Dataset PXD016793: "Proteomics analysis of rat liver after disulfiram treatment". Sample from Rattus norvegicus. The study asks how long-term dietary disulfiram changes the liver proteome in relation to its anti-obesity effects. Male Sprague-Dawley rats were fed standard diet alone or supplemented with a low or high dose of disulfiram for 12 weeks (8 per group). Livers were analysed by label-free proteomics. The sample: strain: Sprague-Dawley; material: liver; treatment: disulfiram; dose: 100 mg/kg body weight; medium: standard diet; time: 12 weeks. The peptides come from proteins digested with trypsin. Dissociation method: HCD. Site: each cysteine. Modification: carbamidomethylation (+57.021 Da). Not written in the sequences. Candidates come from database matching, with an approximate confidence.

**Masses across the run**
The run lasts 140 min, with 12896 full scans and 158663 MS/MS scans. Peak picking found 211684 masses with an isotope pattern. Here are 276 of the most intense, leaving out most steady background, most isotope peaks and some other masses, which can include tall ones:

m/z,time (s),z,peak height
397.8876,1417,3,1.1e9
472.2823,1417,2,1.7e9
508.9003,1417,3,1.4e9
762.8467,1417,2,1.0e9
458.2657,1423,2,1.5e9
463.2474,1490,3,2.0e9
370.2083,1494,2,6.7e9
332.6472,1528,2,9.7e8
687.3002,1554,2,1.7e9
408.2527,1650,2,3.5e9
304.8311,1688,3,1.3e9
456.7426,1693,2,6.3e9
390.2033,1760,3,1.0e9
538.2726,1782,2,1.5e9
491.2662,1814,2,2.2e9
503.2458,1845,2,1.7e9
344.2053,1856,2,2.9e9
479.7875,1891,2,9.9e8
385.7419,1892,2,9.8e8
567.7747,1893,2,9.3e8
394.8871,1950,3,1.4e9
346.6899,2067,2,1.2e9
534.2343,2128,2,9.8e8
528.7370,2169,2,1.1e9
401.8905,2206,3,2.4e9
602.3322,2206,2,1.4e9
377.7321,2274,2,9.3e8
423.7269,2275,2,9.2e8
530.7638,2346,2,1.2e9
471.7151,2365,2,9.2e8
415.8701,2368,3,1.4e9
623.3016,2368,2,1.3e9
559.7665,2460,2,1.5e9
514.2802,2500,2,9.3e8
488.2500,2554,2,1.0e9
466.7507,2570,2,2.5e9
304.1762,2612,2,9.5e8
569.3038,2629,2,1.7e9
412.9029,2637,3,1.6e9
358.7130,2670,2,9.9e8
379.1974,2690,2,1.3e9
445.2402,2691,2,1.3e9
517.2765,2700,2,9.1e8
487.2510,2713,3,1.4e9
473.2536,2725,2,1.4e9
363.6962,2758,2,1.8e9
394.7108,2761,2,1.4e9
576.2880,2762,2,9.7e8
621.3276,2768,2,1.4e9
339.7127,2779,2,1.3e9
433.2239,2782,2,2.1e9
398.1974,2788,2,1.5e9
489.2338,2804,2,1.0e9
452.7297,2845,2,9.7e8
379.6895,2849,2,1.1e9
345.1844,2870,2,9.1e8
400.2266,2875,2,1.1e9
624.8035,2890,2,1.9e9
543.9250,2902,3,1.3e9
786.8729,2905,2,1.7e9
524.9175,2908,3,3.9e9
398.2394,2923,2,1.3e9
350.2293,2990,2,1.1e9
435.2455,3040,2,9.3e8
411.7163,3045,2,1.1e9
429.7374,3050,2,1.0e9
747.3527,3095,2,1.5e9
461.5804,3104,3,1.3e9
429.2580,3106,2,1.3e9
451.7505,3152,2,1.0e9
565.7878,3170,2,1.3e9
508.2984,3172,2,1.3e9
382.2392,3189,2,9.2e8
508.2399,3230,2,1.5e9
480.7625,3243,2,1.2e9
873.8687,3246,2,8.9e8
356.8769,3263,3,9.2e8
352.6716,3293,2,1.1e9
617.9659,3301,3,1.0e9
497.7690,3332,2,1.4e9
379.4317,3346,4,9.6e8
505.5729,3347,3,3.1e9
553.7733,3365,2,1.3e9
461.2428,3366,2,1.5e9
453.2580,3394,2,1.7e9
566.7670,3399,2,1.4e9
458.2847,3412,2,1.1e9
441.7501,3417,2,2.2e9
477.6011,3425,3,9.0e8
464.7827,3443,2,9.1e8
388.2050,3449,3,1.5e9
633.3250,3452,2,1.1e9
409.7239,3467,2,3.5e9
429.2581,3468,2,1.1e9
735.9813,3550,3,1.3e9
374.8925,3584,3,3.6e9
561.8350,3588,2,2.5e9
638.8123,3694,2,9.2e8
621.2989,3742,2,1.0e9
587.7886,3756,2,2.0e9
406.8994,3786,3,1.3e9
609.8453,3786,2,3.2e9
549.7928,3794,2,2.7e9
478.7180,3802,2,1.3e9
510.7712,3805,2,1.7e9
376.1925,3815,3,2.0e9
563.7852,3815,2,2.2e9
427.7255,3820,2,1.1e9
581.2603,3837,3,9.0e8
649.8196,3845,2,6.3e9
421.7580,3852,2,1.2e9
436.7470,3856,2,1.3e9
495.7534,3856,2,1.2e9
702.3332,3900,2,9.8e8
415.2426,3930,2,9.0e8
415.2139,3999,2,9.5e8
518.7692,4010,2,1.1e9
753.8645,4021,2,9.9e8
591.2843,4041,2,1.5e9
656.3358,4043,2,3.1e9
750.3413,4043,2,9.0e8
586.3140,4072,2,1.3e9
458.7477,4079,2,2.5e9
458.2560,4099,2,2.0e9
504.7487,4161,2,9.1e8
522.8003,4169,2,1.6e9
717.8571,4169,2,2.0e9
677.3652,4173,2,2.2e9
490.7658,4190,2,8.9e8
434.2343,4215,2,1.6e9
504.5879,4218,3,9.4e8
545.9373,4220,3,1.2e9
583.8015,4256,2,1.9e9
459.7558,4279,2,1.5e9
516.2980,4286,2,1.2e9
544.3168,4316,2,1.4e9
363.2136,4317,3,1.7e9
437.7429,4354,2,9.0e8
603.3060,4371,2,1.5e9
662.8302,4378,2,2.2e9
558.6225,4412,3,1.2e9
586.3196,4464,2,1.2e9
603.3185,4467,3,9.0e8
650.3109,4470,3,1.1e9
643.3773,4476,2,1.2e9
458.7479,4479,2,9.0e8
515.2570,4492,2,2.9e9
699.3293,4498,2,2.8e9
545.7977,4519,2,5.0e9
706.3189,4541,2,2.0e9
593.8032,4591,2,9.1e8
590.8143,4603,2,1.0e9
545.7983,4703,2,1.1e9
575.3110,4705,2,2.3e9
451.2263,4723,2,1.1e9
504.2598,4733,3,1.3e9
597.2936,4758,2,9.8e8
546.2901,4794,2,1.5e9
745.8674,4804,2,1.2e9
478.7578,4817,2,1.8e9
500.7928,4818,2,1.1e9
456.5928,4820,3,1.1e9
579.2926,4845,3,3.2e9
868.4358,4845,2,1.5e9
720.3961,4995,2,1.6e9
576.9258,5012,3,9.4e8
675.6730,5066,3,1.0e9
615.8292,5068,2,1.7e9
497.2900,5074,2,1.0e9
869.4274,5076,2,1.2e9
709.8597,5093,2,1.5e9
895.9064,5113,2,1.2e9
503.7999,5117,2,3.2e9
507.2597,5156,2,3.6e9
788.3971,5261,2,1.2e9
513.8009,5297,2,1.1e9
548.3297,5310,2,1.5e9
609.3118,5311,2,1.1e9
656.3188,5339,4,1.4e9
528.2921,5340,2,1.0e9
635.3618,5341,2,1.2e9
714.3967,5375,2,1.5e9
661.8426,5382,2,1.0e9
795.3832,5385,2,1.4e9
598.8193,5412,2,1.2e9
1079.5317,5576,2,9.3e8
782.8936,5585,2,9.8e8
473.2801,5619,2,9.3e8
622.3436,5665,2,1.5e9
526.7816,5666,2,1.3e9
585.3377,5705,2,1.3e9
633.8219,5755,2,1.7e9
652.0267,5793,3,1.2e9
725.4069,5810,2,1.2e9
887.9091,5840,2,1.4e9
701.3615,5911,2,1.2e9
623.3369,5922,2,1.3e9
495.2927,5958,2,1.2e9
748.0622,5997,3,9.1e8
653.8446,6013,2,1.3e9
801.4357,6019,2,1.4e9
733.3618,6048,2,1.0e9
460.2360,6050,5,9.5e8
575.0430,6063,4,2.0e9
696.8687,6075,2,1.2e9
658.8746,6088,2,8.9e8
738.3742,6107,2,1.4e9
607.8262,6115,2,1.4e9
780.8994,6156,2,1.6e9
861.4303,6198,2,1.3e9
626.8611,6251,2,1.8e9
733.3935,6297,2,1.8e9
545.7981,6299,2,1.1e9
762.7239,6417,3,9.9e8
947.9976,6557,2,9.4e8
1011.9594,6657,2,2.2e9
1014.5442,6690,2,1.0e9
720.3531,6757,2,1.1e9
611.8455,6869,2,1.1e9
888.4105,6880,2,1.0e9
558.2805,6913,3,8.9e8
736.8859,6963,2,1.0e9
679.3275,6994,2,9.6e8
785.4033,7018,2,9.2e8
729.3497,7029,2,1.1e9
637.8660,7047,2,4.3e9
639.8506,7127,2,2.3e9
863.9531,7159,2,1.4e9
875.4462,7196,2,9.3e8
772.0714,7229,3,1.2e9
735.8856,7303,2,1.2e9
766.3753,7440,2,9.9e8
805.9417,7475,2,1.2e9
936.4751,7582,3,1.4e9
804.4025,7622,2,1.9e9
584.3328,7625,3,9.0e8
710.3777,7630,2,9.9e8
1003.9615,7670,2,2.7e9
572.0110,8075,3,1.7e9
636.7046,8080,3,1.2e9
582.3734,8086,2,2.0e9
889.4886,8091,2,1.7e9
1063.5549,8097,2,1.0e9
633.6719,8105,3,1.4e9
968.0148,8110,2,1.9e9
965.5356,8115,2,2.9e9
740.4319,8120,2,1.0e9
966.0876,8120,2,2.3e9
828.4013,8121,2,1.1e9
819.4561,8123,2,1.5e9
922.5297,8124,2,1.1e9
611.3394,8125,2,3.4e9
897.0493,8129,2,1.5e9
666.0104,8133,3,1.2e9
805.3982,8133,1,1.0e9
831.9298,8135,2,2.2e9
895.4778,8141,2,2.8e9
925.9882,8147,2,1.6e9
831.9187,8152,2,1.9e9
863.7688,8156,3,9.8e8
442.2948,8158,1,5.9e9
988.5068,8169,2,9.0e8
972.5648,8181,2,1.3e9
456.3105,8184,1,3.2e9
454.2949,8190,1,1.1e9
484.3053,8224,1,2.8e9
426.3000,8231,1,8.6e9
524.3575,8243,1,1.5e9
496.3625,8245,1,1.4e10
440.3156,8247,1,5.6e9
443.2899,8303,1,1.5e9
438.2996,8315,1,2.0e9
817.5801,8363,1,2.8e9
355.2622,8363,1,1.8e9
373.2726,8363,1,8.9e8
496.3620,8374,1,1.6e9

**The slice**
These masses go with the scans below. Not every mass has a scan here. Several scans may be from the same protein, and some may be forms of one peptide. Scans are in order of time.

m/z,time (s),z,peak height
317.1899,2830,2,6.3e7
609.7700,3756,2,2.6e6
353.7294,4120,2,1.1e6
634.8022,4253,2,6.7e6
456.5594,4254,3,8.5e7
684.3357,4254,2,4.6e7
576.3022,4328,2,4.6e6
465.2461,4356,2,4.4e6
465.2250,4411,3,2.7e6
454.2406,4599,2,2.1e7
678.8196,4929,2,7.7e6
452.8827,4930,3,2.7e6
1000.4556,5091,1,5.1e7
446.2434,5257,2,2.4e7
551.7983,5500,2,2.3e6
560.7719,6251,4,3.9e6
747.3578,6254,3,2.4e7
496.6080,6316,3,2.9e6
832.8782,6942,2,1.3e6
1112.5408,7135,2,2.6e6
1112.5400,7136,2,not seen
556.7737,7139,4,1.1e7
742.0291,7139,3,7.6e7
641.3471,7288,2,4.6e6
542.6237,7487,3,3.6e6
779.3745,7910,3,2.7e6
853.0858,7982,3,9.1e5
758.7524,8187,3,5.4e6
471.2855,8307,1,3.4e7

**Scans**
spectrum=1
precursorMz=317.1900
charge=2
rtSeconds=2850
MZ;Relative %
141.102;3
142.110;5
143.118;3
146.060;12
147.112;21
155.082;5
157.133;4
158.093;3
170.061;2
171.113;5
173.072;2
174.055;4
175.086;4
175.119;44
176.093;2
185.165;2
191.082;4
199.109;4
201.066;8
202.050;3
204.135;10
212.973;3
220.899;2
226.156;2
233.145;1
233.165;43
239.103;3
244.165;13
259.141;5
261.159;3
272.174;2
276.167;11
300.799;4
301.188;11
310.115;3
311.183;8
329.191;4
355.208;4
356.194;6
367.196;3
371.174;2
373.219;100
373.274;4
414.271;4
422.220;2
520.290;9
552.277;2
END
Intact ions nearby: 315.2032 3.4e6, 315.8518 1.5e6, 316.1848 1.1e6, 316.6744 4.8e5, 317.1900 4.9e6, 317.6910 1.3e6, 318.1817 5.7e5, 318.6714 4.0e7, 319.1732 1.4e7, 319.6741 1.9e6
Annotation: no assignments
Proposed sequence: no reliable match

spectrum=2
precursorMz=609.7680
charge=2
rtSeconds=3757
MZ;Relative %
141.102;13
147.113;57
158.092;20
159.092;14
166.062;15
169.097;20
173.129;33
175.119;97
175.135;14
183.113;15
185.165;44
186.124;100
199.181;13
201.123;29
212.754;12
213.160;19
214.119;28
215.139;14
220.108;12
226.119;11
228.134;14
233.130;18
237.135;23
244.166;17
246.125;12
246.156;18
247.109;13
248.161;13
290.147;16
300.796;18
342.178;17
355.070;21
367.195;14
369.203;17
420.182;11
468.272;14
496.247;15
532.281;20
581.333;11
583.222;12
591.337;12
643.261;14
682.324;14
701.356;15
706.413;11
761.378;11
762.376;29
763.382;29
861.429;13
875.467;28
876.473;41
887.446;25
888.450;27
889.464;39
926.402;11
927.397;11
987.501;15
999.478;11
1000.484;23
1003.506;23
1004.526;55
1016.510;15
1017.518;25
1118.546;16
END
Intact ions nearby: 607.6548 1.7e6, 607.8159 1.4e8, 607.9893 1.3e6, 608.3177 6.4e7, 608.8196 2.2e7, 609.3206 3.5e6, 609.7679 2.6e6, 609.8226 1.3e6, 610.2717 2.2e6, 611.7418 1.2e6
Annotation: no assignments
Proposed sequence: no confident match

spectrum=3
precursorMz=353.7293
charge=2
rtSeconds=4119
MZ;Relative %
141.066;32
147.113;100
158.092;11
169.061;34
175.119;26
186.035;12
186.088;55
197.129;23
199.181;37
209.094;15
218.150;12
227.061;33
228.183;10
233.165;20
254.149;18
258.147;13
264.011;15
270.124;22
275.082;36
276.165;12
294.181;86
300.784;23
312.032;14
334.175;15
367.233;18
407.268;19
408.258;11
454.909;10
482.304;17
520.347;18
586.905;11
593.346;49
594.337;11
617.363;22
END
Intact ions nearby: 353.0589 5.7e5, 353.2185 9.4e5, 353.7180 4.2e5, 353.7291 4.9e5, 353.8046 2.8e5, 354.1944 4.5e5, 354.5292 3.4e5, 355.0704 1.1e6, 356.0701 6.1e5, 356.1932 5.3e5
Annotation: no assignments
Proposed sequence: no reliable match

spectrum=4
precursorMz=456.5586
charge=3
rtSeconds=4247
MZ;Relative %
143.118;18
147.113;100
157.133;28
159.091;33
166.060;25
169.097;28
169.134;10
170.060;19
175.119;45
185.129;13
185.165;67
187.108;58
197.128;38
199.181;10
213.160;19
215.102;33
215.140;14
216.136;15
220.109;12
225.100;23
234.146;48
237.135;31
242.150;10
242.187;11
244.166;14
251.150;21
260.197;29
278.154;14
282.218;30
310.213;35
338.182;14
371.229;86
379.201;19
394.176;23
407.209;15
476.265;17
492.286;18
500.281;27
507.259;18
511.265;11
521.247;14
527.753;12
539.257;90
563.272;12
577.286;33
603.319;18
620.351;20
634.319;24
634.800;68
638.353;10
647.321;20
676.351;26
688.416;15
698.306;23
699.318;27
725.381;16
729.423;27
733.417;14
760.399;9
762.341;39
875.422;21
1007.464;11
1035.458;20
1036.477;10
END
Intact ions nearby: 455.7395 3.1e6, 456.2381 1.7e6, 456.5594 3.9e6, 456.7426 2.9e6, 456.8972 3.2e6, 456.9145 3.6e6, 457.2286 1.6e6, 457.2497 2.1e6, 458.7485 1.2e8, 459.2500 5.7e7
Annotation: 147.113 = y1 +K, 234.146 = y2 +S, 394.176 = y3 +C, 507.259 = y4 +L, 527.753 = y8 2+, 577.286 = y9 2+ +V, 634.800 = y10 2+ +D, 215.102 = b2 +VD, 216.136 = y2-H2O, 187.108 = a2
Proposed sequence: VDVFREDLCSK, very high
Further peaks fit a co-eluting peptide: IHSSGGPLQITMK, 3+, precursor 456.92. Ions: 251.150 = b2, 278.154 = y2, 338.182 = b3, 379.201 = y3, 492.286 = y4, 539.257 = b6

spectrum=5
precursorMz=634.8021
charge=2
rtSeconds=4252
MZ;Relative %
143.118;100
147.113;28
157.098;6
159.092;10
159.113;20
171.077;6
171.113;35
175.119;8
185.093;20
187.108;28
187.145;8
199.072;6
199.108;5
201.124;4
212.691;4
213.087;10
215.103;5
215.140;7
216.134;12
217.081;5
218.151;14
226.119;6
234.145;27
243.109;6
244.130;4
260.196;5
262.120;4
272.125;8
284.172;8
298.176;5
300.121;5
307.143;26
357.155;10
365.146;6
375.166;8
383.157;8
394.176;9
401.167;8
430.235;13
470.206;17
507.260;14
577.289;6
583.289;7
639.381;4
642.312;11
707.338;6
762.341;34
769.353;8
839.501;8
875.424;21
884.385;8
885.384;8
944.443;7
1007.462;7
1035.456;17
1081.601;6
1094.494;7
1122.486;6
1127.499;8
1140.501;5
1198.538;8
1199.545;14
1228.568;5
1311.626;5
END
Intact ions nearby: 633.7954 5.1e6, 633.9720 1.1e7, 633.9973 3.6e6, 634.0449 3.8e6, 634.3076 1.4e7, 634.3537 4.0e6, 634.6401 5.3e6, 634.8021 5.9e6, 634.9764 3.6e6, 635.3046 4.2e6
Compared with scan 4, this peptide measures about 99.06 Da lighter. The two peak together, so the shorter may have broken off the longer in the ion source. Recurring here: scan 4's y1, y2, y3, y4 and y9 2+.
Annotation: 147.113 = y1 +K, 234.145 = y2 +S, 394.176 = y3 +C, 507.260 = y4 +L, 577.289 = y9 2+, 215.103 = b2 +DV, 762.341 = b6, 875.424 = b7 +L, 1035.456 = b8 +C, 1122.486 = b9 +S, 216.134 = y2-H2O, 187.108 = a2, 1007.462 = a8, 1094.494 = a9
Proposed sequence: DVFREDLCSK, very high

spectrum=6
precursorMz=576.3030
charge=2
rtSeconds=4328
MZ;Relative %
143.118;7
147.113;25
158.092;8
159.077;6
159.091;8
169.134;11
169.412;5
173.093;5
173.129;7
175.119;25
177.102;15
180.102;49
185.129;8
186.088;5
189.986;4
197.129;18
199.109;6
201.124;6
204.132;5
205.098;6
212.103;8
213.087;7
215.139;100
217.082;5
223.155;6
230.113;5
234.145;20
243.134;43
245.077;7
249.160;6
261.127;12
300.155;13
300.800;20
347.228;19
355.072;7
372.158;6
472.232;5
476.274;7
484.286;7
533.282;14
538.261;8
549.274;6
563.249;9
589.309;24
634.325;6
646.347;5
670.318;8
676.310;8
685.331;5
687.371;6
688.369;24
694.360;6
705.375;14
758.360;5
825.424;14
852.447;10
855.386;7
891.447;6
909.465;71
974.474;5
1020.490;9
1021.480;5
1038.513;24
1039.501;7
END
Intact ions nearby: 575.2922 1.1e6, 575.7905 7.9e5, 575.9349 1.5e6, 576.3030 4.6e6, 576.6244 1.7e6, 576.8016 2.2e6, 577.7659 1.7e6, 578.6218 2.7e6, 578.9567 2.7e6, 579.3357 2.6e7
Annotation: 147.113 = y1 +K, 234.145 = y2 +S, 347.228 = y3 +I, 476.274 = y4 +Q[Deamidated], 705.375 = y6 +QT, 852.447 = y7 +F, 909.465 = y8 +G, 1038.513 = y9 +E, 243.134 = b2 +LE, 300.155 = b3 +G, 687.371 = y6-H2O, 891.447 = y8-H2O, 1020.490 = y9-H2O, 1021.480 = y9-NH3, 215.139 = a2, 173.129 = internal IS-CO, 177.102 = internal GF-CO, 201.124 = internal IS, 205.098 = internal GF, 212.103 = internal QT-H2O, 230.113 = internal QT
Proposed sequence: LEGFQTQ[Deamidated]ISK, moderate / LEGFQ[Deamidated]TQISK, very low

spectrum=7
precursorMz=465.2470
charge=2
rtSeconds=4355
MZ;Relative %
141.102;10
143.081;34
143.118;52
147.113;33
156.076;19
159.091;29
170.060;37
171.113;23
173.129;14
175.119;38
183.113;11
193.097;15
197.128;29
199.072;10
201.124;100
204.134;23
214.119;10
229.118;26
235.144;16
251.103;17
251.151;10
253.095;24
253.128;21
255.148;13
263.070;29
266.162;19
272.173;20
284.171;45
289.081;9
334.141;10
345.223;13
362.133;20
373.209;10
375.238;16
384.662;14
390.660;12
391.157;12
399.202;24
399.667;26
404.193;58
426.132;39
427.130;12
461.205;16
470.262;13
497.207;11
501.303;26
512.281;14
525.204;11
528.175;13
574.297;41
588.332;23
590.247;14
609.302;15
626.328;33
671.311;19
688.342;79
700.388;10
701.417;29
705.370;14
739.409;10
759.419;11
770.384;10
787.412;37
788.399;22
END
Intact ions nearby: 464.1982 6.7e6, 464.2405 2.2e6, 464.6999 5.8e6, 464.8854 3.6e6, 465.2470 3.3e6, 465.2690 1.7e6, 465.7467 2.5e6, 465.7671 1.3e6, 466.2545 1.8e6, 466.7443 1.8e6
Annotation: 175.119 = y1 +R, 787.412 = y8, 143.081 = b2 +AA, 214.119 = b3 +A, 770.384 = y8-NH3, 253.128 = b4-H2O
Proposed sequence: AAAGAAREGR, low
Further peaks fit a co-eluting peptide: M[Oxidation]DYVEINIDHK, 3+, precursor 464.89. Ions: 147.113 = y1, 263.070 = b2, 284.171 = y2, 399.202 = y3, 426.132 = b3, 512.281 = y4, 525.204 = b4, 626.328 = y5, 739.409 = y6

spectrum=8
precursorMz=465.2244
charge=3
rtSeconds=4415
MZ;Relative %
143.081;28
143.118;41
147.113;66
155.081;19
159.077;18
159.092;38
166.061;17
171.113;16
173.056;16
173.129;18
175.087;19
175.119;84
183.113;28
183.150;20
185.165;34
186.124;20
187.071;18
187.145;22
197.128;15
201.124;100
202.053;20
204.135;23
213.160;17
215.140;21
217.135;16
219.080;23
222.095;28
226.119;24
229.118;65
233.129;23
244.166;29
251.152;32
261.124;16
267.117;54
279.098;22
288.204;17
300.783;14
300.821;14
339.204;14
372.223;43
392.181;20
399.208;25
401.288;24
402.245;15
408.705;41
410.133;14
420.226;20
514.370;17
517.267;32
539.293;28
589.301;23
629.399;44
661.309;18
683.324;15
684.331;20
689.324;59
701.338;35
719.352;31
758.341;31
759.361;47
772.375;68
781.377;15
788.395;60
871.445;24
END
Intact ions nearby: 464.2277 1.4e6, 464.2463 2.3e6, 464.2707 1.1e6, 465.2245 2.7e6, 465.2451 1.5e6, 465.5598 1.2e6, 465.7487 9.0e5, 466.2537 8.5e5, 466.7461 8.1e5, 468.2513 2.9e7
Annotation: 147.113 = y1 +K, 420.226 = y3 +CL, 701.338 = y6 +GSH, 772.375 = y7 +A, 871.445 = y8 +V, 410.133 = b3 +MYD, 683.324 = y6-H2O, 267.117 = a2
Proposed sequence: MYDLVAGSHCLK, very high

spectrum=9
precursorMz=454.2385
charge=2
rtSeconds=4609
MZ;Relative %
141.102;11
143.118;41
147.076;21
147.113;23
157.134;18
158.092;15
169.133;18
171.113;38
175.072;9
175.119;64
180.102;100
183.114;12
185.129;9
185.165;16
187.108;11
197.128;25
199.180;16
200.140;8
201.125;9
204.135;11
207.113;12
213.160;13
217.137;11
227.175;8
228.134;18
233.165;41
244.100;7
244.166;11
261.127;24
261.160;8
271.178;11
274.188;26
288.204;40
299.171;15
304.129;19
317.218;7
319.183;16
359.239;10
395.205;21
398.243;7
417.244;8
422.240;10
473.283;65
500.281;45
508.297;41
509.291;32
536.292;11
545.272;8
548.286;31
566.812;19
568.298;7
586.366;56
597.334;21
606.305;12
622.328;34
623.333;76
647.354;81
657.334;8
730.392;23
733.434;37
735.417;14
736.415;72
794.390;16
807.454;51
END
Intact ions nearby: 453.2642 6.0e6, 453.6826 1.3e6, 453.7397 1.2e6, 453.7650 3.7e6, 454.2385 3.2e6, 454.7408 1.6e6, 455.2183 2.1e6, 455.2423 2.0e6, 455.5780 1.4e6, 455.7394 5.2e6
Annotation: 175.119 = y1 +R, 288.204 = y2 +I, 417.244 = y3 +E, 548.286 = y4 +M, 647.354 = y5 +V, 794.390 = y6 +M[Oxidation], 261.127 = b2 +LM[Oxidation], 158.092 = y1-NH3, 271.178 = y2-NH3, 730.392 = y6-CH4SO, 197.128 = b2-CH4SO, 422.240 = precursor-CH4SO 2+
Proposed sequence: LM[Oxidation]VMEIR, high

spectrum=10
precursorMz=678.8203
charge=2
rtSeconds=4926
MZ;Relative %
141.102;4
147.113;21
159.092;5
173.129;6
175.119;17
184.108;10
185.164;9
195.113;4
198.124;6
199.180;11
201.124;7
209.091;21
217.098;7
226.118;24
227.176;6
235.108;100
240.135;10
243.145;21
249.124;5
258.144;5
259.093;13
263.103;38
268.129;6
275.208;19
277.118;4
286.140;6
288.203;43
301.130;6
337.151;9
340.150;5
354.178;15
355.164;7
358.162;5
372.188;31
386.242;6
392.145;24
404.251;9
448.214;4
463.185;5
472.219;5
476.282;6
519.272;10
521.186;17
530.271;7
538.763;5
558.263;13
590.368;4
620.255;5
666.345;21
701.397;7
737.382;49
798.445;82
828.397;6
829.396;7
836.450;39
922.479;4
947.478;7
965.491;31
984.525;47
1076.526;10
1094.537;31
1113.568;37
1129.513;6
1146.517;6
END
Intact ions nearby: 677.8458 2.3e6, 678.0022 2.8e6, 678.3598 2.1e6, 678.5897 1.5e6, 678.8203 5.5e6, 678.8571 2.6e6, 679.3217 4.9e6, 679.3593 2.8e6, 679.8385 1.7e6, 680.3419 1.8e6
Annotation: 175.119 = y1 +R, 288.203 = y2 +L, 737.382 = y6, 965.491 = y8 +DI, 1094.537 = y9 +E, 263.103 = b2 +DF, 392.145 = b3 +E, 620.255 = b5 +DI, 947.478 = y8-H2O, 1076.526 = y9-H2O, 538.763 = y9-H2O 2+, 235.108 = a2, 340.150 = internal EDI-H2O, 358.162 = internal EDI
Proposed sequence: DFEDIFMNGLR, high

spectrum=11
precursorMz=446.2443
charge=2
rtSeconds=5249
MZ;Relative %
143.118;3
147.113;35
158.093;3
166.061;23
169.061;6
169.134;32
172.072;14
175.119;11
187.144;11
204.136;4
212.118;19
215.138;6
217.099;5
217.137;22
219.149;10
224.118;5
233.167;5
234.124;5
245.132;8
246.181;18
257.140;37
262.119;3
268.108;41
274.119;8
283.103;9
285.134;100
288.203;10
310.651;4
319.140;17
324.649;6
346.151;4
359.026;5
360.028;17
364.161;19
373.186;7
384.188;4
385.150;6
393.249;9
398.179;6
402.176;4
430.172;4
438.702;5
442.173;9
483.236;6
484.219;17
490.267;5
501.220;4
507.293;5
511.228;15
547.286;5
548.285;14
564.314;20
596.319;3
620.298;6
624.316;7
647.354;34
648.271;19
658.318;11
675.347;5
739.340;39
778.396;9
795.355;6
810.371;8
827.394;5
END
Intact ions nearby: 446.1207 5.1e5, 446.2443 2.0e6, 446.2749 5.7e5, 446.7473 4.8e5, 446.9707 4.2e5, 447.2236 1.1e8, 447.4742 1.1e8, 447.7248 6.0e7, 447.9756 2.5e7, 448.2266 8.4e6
Relative to scan 9, the neutral mass is about 15.99 Da lighter. The peaks in common include that scan's y1, y2, y4 and y5. Moved by the same mass: scan 9's b2 to 245.132, y6 to 778.396.
Annotation: 175.119 = y1 +R, 288.203 = y2 +I, 548.285 = y4 +ME, 647.354 = y5 +V, 778.396 = y6 +M, 245.132 = b2 +LM, 158.093 = y1-NH3, 217.137 = a2
Proposed sequence: LMVMEIR, high
Further peaks fit a co-eluting peptide: FHPEHFLDAQGNFVK, 4+, precursor 447.22. Ions: 147.113 = y1, 246.181 = y2, 285.134 = b2, 393.249 = y3, 507.293 = y4, 511.228 = b4, 564.314 = y5, 795.355 = b6

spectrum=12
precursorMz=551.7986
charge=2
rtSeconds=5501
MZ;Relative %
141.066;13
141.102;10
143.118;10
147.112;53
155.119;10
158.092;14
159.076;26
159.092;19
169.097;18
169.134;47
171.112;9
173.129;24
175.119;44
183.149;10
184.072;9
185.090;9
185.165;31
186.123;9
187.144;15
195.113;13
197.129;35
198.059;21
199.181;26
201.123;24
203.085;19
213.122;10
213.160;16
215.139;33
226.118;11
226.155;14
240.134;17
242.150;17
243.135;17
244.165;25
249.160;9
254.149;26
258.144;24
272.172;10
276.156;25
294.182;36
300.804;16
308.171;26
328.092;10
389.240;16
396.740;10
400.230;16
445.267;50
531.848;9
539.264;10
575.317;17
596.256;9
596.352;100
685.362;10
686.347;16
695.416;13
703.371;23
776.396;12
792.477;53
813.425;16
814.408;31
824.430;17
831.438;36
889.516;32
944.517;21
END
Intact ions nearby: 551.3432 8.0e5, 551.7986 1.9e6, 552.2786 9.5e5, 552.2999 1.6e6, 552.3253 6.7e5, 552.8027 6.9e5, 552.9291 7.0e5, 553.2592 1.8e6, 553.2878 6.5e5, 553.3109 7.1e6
Annotation: 147.112 = y1 +K, 276.156 = y2 +E, 389.240 = y3 +L, 575.317 = y4 +W, 703.371 = y5 +Q, 831.438 = y6 +Q, 944.517 = y7 +L, 159.076 = b2 +GT, 258.144 = y2-H2O, 685.362 = y5-H2O, 686.347 = y5-NH3, 813.425 = y6-H2O, 814.408 = y6-NH3, 141.066 = b2-H2O, 254.149 = b3-H2O, 244.165 = a3, 159.092 = immonium W
Proposed sequence: GTLQQWLEK, very high

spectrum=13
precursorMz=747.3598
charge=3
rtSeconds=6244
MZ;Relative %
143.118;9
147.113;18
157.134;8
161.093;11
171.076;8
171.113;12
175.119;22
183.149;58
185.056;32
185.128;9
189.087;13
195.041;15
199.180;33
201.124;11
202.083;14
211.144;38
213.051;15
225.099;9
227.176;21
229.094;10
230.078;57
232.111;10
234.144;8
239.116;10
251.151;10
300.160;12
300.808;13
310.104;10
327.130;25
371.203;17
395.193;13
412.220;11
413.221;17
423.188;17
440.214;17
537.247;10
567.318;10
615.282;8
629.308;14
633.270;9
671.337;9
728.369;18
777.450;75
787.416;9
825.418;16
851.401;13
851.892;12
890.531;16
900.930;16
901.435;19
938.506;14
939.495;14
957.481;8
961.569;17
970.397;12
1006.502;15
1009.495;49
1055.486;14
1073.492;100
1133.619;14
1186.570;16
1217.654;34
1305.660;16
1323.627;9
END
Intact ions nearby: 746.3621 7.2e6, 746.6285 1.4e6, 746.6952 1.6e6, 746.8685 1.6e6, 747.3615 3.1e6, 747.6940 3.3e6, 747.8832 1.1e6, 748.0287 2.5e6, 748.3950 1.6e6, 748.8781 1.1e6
Annotation: 147.113 = y1 +K, 234.144 = y2 +S, 371.203 = y3 +H, 633.270 = y5 +M[Oxidation]D, 1073.492 = y9, 537.247 = y9 2+, 1186.570 = y10 +L, 1323.627 = y11 +H, 851.401 = y14 2+ +NYT, 900.930 = y15 2+ +V, 957.481 = y16 2+ +L, 230.078 = b2 +DN, 327.130 = b3 +P, 440.214 = b4 +L, 1009.495 = y9-CH4SO, 1055.486 = y9-H2O, 213.051 = b2-NH3, 310.104 = b3-NH3, 423.188 = b4-NH3, 202.083 = a2, 412.220 = a4, 901.435 = y15 2+ 13C
Proposed sequence: DNPLVNYTHLPTEIM[Oxidation]DHSK, very high

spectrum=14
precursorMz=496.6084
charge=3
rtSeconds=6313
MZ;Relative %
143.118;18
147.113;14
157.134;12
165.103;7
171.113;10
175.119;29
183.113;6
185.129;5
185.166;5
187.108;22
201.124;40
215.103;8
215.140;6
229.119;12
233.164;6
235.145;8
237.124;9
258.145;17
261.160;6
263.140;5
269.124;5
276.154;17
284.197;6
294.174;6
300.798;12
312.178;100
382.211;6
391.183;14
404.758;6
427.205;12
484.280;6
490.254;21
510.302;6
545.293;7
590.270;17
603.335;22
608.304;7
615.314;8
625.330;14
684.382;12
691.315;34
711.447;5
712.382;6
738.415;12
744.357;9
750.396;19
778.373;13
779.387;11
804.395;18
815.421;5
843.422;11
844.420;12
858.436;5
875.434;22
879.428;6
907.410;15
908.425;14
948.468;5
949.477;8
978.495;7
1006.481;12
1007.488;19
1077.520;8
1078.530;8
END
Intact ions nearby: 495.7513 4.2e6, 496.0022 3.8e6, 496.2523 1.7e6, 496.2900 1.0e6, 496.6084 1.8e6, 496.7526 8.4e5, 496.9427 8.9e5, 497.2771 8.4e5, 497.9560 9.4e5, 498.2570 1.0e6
Annotation: 147.113 = y1 +K, 276.154 = y2 +E, 391.183 = y3 +D, 490.254 = y4 +V, 603.335 = y5 +L, 750.396 = y6 +F, 229.119 = b2 +DL, 625.330 = b6, 738.415 = b7 +I, 258.145 = y2-H2O, 608.304 = b6-NH3, 201.124 = a2, 269.124 = internal PGN, 382.211 = internal PGNI
Proposed sequence: DLKPGNIFLVDEK, very high
Further peaks fit a co-eluting peptide: VEVRPMMYVALTYDHR, 4+, precursor 495.75. Ions: 175.119 = y1, 312.178 = y2, 427.205 = y3, 590.270 = y4, 691.315 = y5, 712.382 = b6, 804.395 = y6, 843.422 = b7, 875.434 = y7, 1006.481 = b8

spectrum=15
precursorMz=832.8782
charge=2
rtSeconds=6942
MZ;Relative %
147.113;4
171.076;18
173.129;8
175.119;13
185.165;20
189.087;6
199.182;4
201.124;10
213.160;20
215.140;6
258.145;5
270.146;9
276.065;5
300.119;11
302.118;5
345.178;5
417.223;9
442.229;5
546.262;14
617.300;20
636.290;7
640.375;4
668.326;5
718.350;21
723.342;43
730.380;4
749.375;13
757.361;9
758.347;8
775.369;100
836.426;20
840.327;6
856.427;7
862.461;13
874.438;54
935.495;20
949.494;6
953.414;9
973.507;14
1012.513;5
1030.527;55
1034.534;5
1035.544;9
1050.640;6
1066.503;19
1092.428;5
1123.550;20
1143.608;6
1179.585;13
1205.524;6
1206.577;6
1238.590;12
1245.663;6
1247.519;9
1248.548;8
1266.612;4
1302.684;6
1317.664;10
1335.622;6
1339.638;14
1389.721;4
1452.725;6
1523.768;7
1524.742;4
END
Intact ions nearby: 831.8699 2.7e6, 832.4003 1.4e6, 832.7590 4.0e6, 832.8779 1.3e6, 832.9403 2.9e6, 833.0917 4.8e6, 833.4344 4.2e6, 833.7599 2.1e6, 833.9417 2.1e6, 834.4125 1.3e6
Annotation: 1092.428 = y9, 1205.524 = y10 +L, 201.124 = b2 +LS, 258.145 = b3 +G, 1247.519 = b11, 442.229 = b5-H2O, 173.129 = a2
Proposed sequence: LSGTTLEFCTDIQSA, carrying a sodium ion in place of a proton (+21.982 Da) at an undetermined site, low

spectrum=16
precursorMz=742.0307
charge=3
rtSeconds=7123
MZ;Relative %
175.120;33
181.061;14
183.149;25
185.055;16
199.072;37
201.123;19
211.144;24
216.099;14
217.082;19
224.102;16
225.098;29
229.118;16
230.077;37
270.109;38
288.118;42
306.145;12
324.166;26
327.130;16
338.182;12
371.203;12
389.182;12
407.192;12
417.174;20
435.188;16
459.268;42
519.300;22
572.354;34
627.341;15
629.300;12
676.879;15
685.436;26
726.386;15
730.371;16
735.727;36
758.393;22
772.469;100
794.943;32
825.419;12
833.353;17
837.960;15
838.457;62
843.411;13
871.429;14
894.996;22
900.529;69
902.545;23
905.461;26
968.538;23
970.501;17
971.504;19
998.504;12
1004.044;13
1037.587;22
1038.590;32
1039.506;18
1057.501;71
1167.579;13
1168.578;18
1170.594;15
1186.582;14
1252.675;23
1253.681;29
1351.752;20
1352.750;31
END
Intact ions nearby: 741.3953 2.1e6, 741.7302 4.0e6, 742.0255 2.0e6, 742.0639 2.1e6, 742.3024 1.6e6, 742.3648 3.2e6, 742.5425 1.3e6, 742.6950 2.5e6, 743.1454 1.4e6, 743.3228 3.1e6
Compared with scan 13, the neutral mass is about 15.99 Da lighter. The peaks in common include scan 13's b2, b3 and y3. Moved by the same mass, divided by the ion's charge: that scan's y9 to 1057.501, y10 to 1170.594, y14 2+ to 843.411.
Annotation: 371.203 = y3 +HSK, 1057.501 = y9, 1170.594 = y10 +L, 843.411 = y14 2+, 230.077 = b2 +DN, 327.130 = b3 +P, 1167.579 = b10, 1168.578 = b10 13C
Proposed sequence: DNPLVNYTHLPTEIMDHSK, high

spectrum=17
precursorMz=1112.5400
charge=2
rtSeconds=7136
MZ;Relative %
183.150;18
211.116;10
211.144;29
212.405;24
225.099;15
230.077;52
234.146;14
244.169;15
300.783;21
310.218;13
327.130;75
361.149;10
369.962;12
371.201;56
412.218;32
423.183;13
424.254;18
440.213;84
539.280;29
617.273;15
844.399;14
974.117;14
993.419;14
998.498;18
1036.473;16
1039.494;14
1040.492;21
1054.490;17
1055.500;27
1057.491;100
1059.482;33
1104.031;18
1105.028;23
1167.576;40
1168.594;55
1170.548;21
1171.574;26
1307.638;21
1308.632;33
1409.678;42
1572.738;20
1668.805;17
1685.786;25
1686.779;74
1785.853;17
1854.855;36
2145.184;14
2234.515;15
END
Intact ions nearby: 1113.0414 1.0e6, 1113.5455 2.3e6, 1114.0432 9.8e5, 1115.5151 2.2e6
The same neutral mass as scan 16, in a different charge state and at about the same time. The peaks in common include that scan's b2, b3, b10, y3 and y9.
Annotation: 234.146 = y2 +SK, 371.201 = y3 +H, 617.273 = y5 +MD, 1057.491 = y9, 1307.638 = y11 +HL, 1685.786 = y14 +NYT, 230.077 = b2 +DN, 327.130 = b3 +P, 440.213 = b4 +L, 539.280 = b5 +V, 1054.490 = b9, 1167.576 = b10 +L, 1039.494 = b18 2+, 423.183 = b4-NH3, 1036.473 = b9-H2O, 412.218 = a4, 1104.031 = precursor-NH3 2+, 183.150 = internal PL-CO, 211.144 = internal PL, 225.099 = internal HS, 424.254 = internal NPLV, 1308.632 = y11 13C
Proposed sequence: DNPLVNYTHLPTEIMDHSK, very high

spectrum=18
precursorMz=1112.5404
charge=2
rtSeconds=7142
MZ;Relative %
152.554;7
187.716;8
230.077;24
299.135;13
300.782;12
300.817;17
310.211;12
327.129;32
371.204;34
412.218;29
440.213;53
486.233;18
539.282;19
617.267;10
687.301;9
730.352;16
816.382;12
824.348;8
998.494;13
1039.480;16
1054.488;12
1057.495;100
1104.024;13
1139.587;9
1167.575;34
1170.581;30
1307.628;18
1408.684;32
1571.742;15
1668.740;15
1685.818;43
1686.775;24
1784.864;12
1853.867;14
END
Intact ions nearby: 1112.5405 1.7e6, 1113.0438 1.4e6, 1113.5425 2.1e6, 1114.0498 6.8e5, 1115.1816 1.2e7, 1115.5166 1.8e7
Same precursor as scan 17 and at about the same time. Recurring here: that scan's b9, b10, b18 2+, y3, y5, y9, y11 and y14.
Annotation: 371.204 = y3 +HSK, 486.233 = y4 +D, 617.267 = y5 +M, 730.352 = y6 +I, 1057.495 = y9 +PTE, 1170.581 = y10 +L, 1307.628 = y11 +H, 1408.684 = y12 +T, 1571.742 = y13 +Y, 1685.818 = y14 +N, 1784.864 = y15 +V, 230.077 = b2 +DN, 327.129 = b3 +P, 440.213 = b4 +L, 539.282 = b5 +V, 816.382 = b7 +NY, 1054.488 = b9 +TH, 1167.575 = b10 +L, 1853.867 = b16, 1039.480 = b18 2+ +HS, 1668.740 = y14-NH3, 299.135 = a3, 412.218 = a4, 1139.587 = a10, 1104.024 = precursor-NH3 2+, 310.211 = internal PLV, 687.301 = internal PTEIMD
Proposed sequence: DNPLVNYTHLPTEIMDHSK, very high

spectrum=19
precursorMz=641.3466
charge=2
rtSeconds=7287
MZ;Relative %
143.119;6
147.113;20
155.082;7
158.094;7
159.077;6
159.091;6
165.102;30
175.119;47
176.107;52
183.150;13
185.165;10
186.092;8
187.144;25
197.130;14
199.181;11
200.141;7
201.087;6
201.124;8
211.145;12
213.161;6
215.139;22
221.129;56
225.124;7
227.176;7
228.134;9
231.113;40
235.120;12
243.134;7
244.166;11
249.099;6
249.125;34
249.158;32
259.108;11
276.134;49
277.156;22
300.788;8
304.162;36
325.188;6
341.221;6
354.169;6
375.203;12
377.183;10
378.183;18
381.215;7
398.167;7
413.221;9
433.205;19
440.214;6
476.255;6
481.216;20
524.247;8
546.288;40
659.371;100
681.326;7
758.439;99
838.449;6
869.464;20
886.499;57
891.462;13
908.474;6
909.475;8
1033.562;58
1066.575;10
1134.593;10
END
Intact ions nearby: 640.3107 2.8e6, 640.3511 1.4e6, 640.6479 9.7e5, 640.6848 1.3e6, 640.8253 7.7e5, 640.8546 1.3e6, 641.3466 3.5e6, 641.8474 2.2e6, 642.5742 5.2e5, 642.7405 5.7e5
Annotation: 175.119 = y1 +R, 304.162 = y2 +E, 433.205 = y3 +E, 546.288 = y4 +I, 659.371 = y5 +I, 758.439 = y6 +V, 886.499 = y7 +Q, 1033.562 = y8 +F, 1134.593 = y9 +T, 249.125 = b2 +FT, 524.247 = b4 +FQ, 158.094 = y1-NH3, 869.464 = y7-NH3, 231.113 = b2-H2O, 378.183 = b3-H2O, 221.129 = a2, 185.165 = internal VI-CO, 199.181 = internal II-CO, 200.141 = internal QV-CO, 213.161 = internal VI, 215.139 = internal IE-CO, 225.124 = internal IE-H2O, 227.176 = internal II, 228.134 = internal QV, 243.134 = internal IE, 276.134 = internal FQ, 375.203 = internal FQV, 377.183 = internal TFQ
Proposed sequence: FTFQVIIEER, very high

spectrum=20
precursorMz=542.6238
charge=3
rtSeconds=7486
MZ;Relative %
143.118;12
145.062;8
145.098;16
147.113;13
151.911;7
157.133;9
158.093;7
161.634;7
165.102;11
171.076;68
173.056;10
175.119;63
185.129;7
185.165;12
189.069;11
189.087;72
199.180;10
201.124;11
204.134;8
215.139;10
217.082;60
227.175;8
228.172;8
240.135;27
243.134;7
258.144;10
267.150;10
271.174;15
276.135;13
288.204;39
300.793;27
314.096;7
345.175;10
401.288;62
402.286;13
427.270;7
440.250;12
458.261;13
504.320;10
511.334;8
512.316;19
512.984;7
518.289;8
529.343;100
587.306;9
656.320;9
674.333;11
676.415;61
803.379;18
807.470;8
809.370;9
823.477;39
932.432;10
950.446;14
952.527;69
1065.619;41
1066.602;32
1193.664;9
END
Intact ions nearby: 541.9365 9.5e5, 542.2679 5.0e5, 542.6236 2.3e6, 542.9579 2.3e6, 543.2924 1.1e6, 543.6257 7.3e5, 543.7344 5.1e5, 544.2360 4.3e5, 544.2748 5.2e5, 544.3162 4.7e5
Annotation: 175.119 = y1 +R, 288.204 = y2 +L, 401.288 = y3 +L, 529.343 = y4 +Q, 676.415 = y5 +F, 823.477 = y6 +F, 952.527 = y7 +E, 1065.619 = y8 +I, 217.082 = b2 +TD, 674.333 = b6, 803.379 = b7 +E, 950.446 = b8 +F, 158.093 = y1-NH3, 271.174 = y2-NH3, 511.334 = y4-H2O, 512.316 = y4-NH3, 656.320 = b6-H2O, 932.432 = b8-H2O, 189.087 = a2, 199.180 = internal LL-CO, 215.139 = internal IE-CO, 227.175 = internal LL, 240.135 = internal EK-H2O, 243.134 = internal IE, 258.144 = internal EK, 276.135 = internal FQ, 345.175 = internal SEK, 458.261 = internal SEKI
Proposed sequence: TDSEKIEFFQLLR, very high

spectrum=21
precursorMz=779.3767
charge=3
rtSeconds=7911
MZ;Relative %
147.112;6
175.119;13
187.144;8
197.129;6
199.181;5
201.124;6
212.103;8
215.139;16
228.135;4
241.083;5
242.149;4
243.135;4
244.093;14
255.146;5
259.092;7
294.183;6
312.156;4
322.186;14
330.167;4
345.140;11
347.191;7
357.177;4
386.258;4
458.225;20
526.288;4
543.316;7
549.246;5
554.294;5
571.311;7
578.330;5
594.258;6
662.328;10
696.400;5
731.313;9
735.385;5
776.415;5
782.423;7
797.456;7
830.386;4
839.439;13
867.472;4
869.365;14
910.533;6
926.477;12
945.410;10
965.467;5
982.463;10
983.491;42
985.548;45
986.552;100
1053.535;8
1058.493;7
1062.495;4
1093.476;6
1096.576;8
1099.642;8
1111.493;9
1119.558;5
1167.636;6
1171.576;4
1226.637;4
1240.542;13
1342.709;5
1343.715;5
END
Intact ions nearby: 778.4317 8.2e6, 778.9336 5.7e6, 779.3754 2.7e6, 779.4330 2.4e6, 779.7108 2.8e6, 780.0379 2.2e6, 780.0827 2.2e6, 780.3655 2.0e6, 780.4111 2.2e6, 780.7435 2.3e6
Annotation: 147.112 = y1 +K, 294.183 = y2 +F, 197.129 = y3 2+ +V, 578.330 = y5 +GQ, 782.423 = y7 +GF, 839.439 = y8 +G, 926.477 = y9 +S, 983.491 = y10 +G, 1096.576 = y11 +I, 869.365 = b7, 982.463 = b8 +I, 1111.493 = b9 +E, 1240.542 = b10 +E, 965.467 = y10-H2O, 1093.476 = b9-H2O
Proposed sequence: FSKDFEDIEEIGSGGFGQVFK, very high
Further peaks fit a co-eluting peptide: LRLPTDTLQELLDVHSACEK, 3+, precursor 780.07. Ions: 594.258 = y5, 696.400 = b6, 731.313 = y6, 797.456 = b7, 830.386 = y7, 910.533 = b8, 945.410 = y8, 1058.493 = y9, 1167.636 = b10, 1171.576 = y10

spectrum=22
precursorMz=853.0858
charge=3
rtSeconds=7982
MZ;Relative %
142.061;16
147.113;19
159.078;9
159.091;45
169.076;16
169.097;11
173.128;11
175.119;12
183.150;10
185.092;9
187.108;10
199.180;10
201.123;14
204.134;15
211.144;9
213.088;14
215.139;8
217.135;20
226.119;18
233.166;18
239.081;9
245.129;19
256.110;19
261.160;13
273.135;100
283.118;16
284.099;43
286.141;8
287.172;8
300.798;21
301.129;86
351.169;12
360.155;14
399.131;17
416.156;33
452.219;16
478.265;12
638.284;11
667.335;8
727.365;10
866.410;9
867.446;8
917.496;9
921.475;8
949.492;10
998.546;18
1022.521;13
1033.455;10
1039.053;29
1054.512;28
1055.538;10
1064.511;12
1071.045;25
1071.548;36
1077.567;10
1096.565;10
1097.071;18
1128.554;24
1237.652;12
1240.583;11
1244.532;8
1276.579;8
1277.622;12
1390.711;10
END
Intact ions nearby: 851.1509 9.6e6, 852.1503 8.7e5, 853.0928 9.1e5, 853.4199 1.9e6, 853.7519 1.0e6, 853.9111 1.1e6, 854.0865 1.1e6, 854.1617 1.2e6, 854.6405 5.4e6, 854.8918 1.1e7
Annotation: no assignments
Proposed sequence: no peptide assigned

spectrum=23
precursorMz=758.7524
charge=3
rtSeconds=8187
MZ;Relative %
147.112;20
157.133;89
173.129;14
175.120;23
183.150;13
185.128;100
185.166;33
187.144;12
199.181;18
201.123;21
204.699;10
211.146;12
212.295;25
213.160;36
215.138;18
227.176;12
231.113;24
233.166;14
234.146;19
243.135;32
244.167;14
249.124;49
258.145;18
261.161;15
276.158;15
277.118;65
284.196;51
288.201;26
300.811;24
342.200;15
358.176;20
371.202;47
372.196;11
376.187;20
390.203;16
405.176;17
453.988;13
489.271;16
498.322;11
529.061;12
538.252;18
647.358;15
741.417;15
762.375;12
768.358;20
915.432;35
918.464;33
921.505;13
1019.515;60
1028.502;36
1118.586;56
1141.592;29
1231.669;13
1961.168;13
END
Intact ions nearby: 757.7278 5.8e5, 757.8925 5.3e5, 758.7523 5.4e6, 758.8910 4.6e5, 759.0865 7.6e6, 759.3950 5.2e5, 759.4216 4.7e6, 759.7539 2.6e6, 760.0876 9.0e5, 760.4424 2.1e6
Annotation: 147.112 = y1 +K, 234.146 = y2 +S, 371.202 = y3 +H, 647.358 = y5 +YI, 762.375 = y6 +D, 918.464 = y8 +GV, 1019.515 = y9 +T, 1118.586 = y10 +V, 1231.669 = y11 +I, 185.128 = b2 +AL, 284.196 = b3 +V, 157.133 = a2, 258.145 = internal VTG, 342.200 = internal VLE, 390.203 = internal ELF, 405.176 = internal FEQ
Proposed sequence: ALVLELFEQIVTGVDYIHSK, very high

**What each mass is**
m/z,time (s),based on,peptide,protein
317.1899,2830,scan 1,unknown,-
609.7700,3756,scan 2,unknown,-
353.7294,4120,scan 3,unknown,-
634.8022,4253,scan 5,DVFREDLCSK,Psme1
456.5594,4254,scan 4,VDVFREDLCSK,Psme1
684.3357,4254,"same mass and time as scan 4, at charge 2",VDVFREDLCSK,Psme1
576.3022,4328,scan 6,LEGFQTQ[Deamidated]ISK (site uncertain),Psme1
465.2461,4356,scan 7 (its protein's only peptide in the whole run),AAAGAAREGR (uncertain),"Bcl2l11, if the peptide is right (rests on one peptide)"
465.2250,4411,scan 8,MYDLVAGSHCLK,Gpd2
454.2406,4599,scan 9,LM[Oxidation]VMEIR,Psme1
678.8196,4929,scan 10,DFEDIFMNGLR,Eif2ak2
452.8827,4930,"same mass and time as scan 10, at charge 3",DFEDIFMNGLR,Eif2ak2
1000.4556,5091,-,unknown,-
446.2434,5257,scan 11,LMVMEIR,Psme1
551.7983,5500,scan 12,GTLQQWLEK,Eif2ak2
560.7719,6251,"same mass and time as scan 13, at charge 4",DNPLVNYTHLPTEIM[Oxidation]DHSK,Sult1b1
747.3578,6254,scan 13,DNPLVNYTHLPTEIM[Oxidation]DHSK,Sult1b1
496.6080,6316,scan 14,DLKPGNIFLVDEK,Eif2ak2
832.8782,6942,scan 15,"LSGTTLEFCTDIQSA, carrying a sodium ion in place of a proton (+21.982 Da) at an undetermined site (only a guess)","Sult1b1, if the peptide is right"
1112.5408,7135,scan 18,DNPLVNYTHLPTEIMDHSK,Sult1b1
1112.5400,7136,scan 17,DNPLVNYTHLPTEIMDHSK,Sult1b1
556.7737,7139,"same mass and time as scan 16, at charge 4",DNPLVNYTHLPTEIMDHSK,Sult1b1
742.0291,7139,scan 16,DNPLVNYTHLPTEIMDHSK,Sult1b1
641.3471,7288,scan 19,FTFQVIIEER,Eif2ak2
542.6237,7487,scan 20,TDSEKIEFFQLLR,Eif2ak2
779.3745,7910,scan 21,FSKDFEDIEEIGSGGFGQVFK,Eif2ak2
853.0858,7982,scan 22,unknown,-
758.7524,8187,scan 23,ALVLELFEQIVTGVDYIHSK,Eif2ak2
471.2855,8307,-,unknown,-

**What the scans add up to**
- Scans 4, 5, 6, 9 and 11: 4 peptides of Proteasome activator complex subunit 1 (Psme1, Q63797). These scans cover residues 14-24, 167-176 and 214-220 of its 249 residues.
- Scans 10, 12, 14, 19, 20, 21 and 23: 7 peptides of Interferon-induced, double-stranded RNA-activated protein kinase (Eif2ak2, Q63184). These scans cover residues 40-49, 197-207, 232-252, 331-339, 348-367, 373-385 and 448-460 of its 513 residues.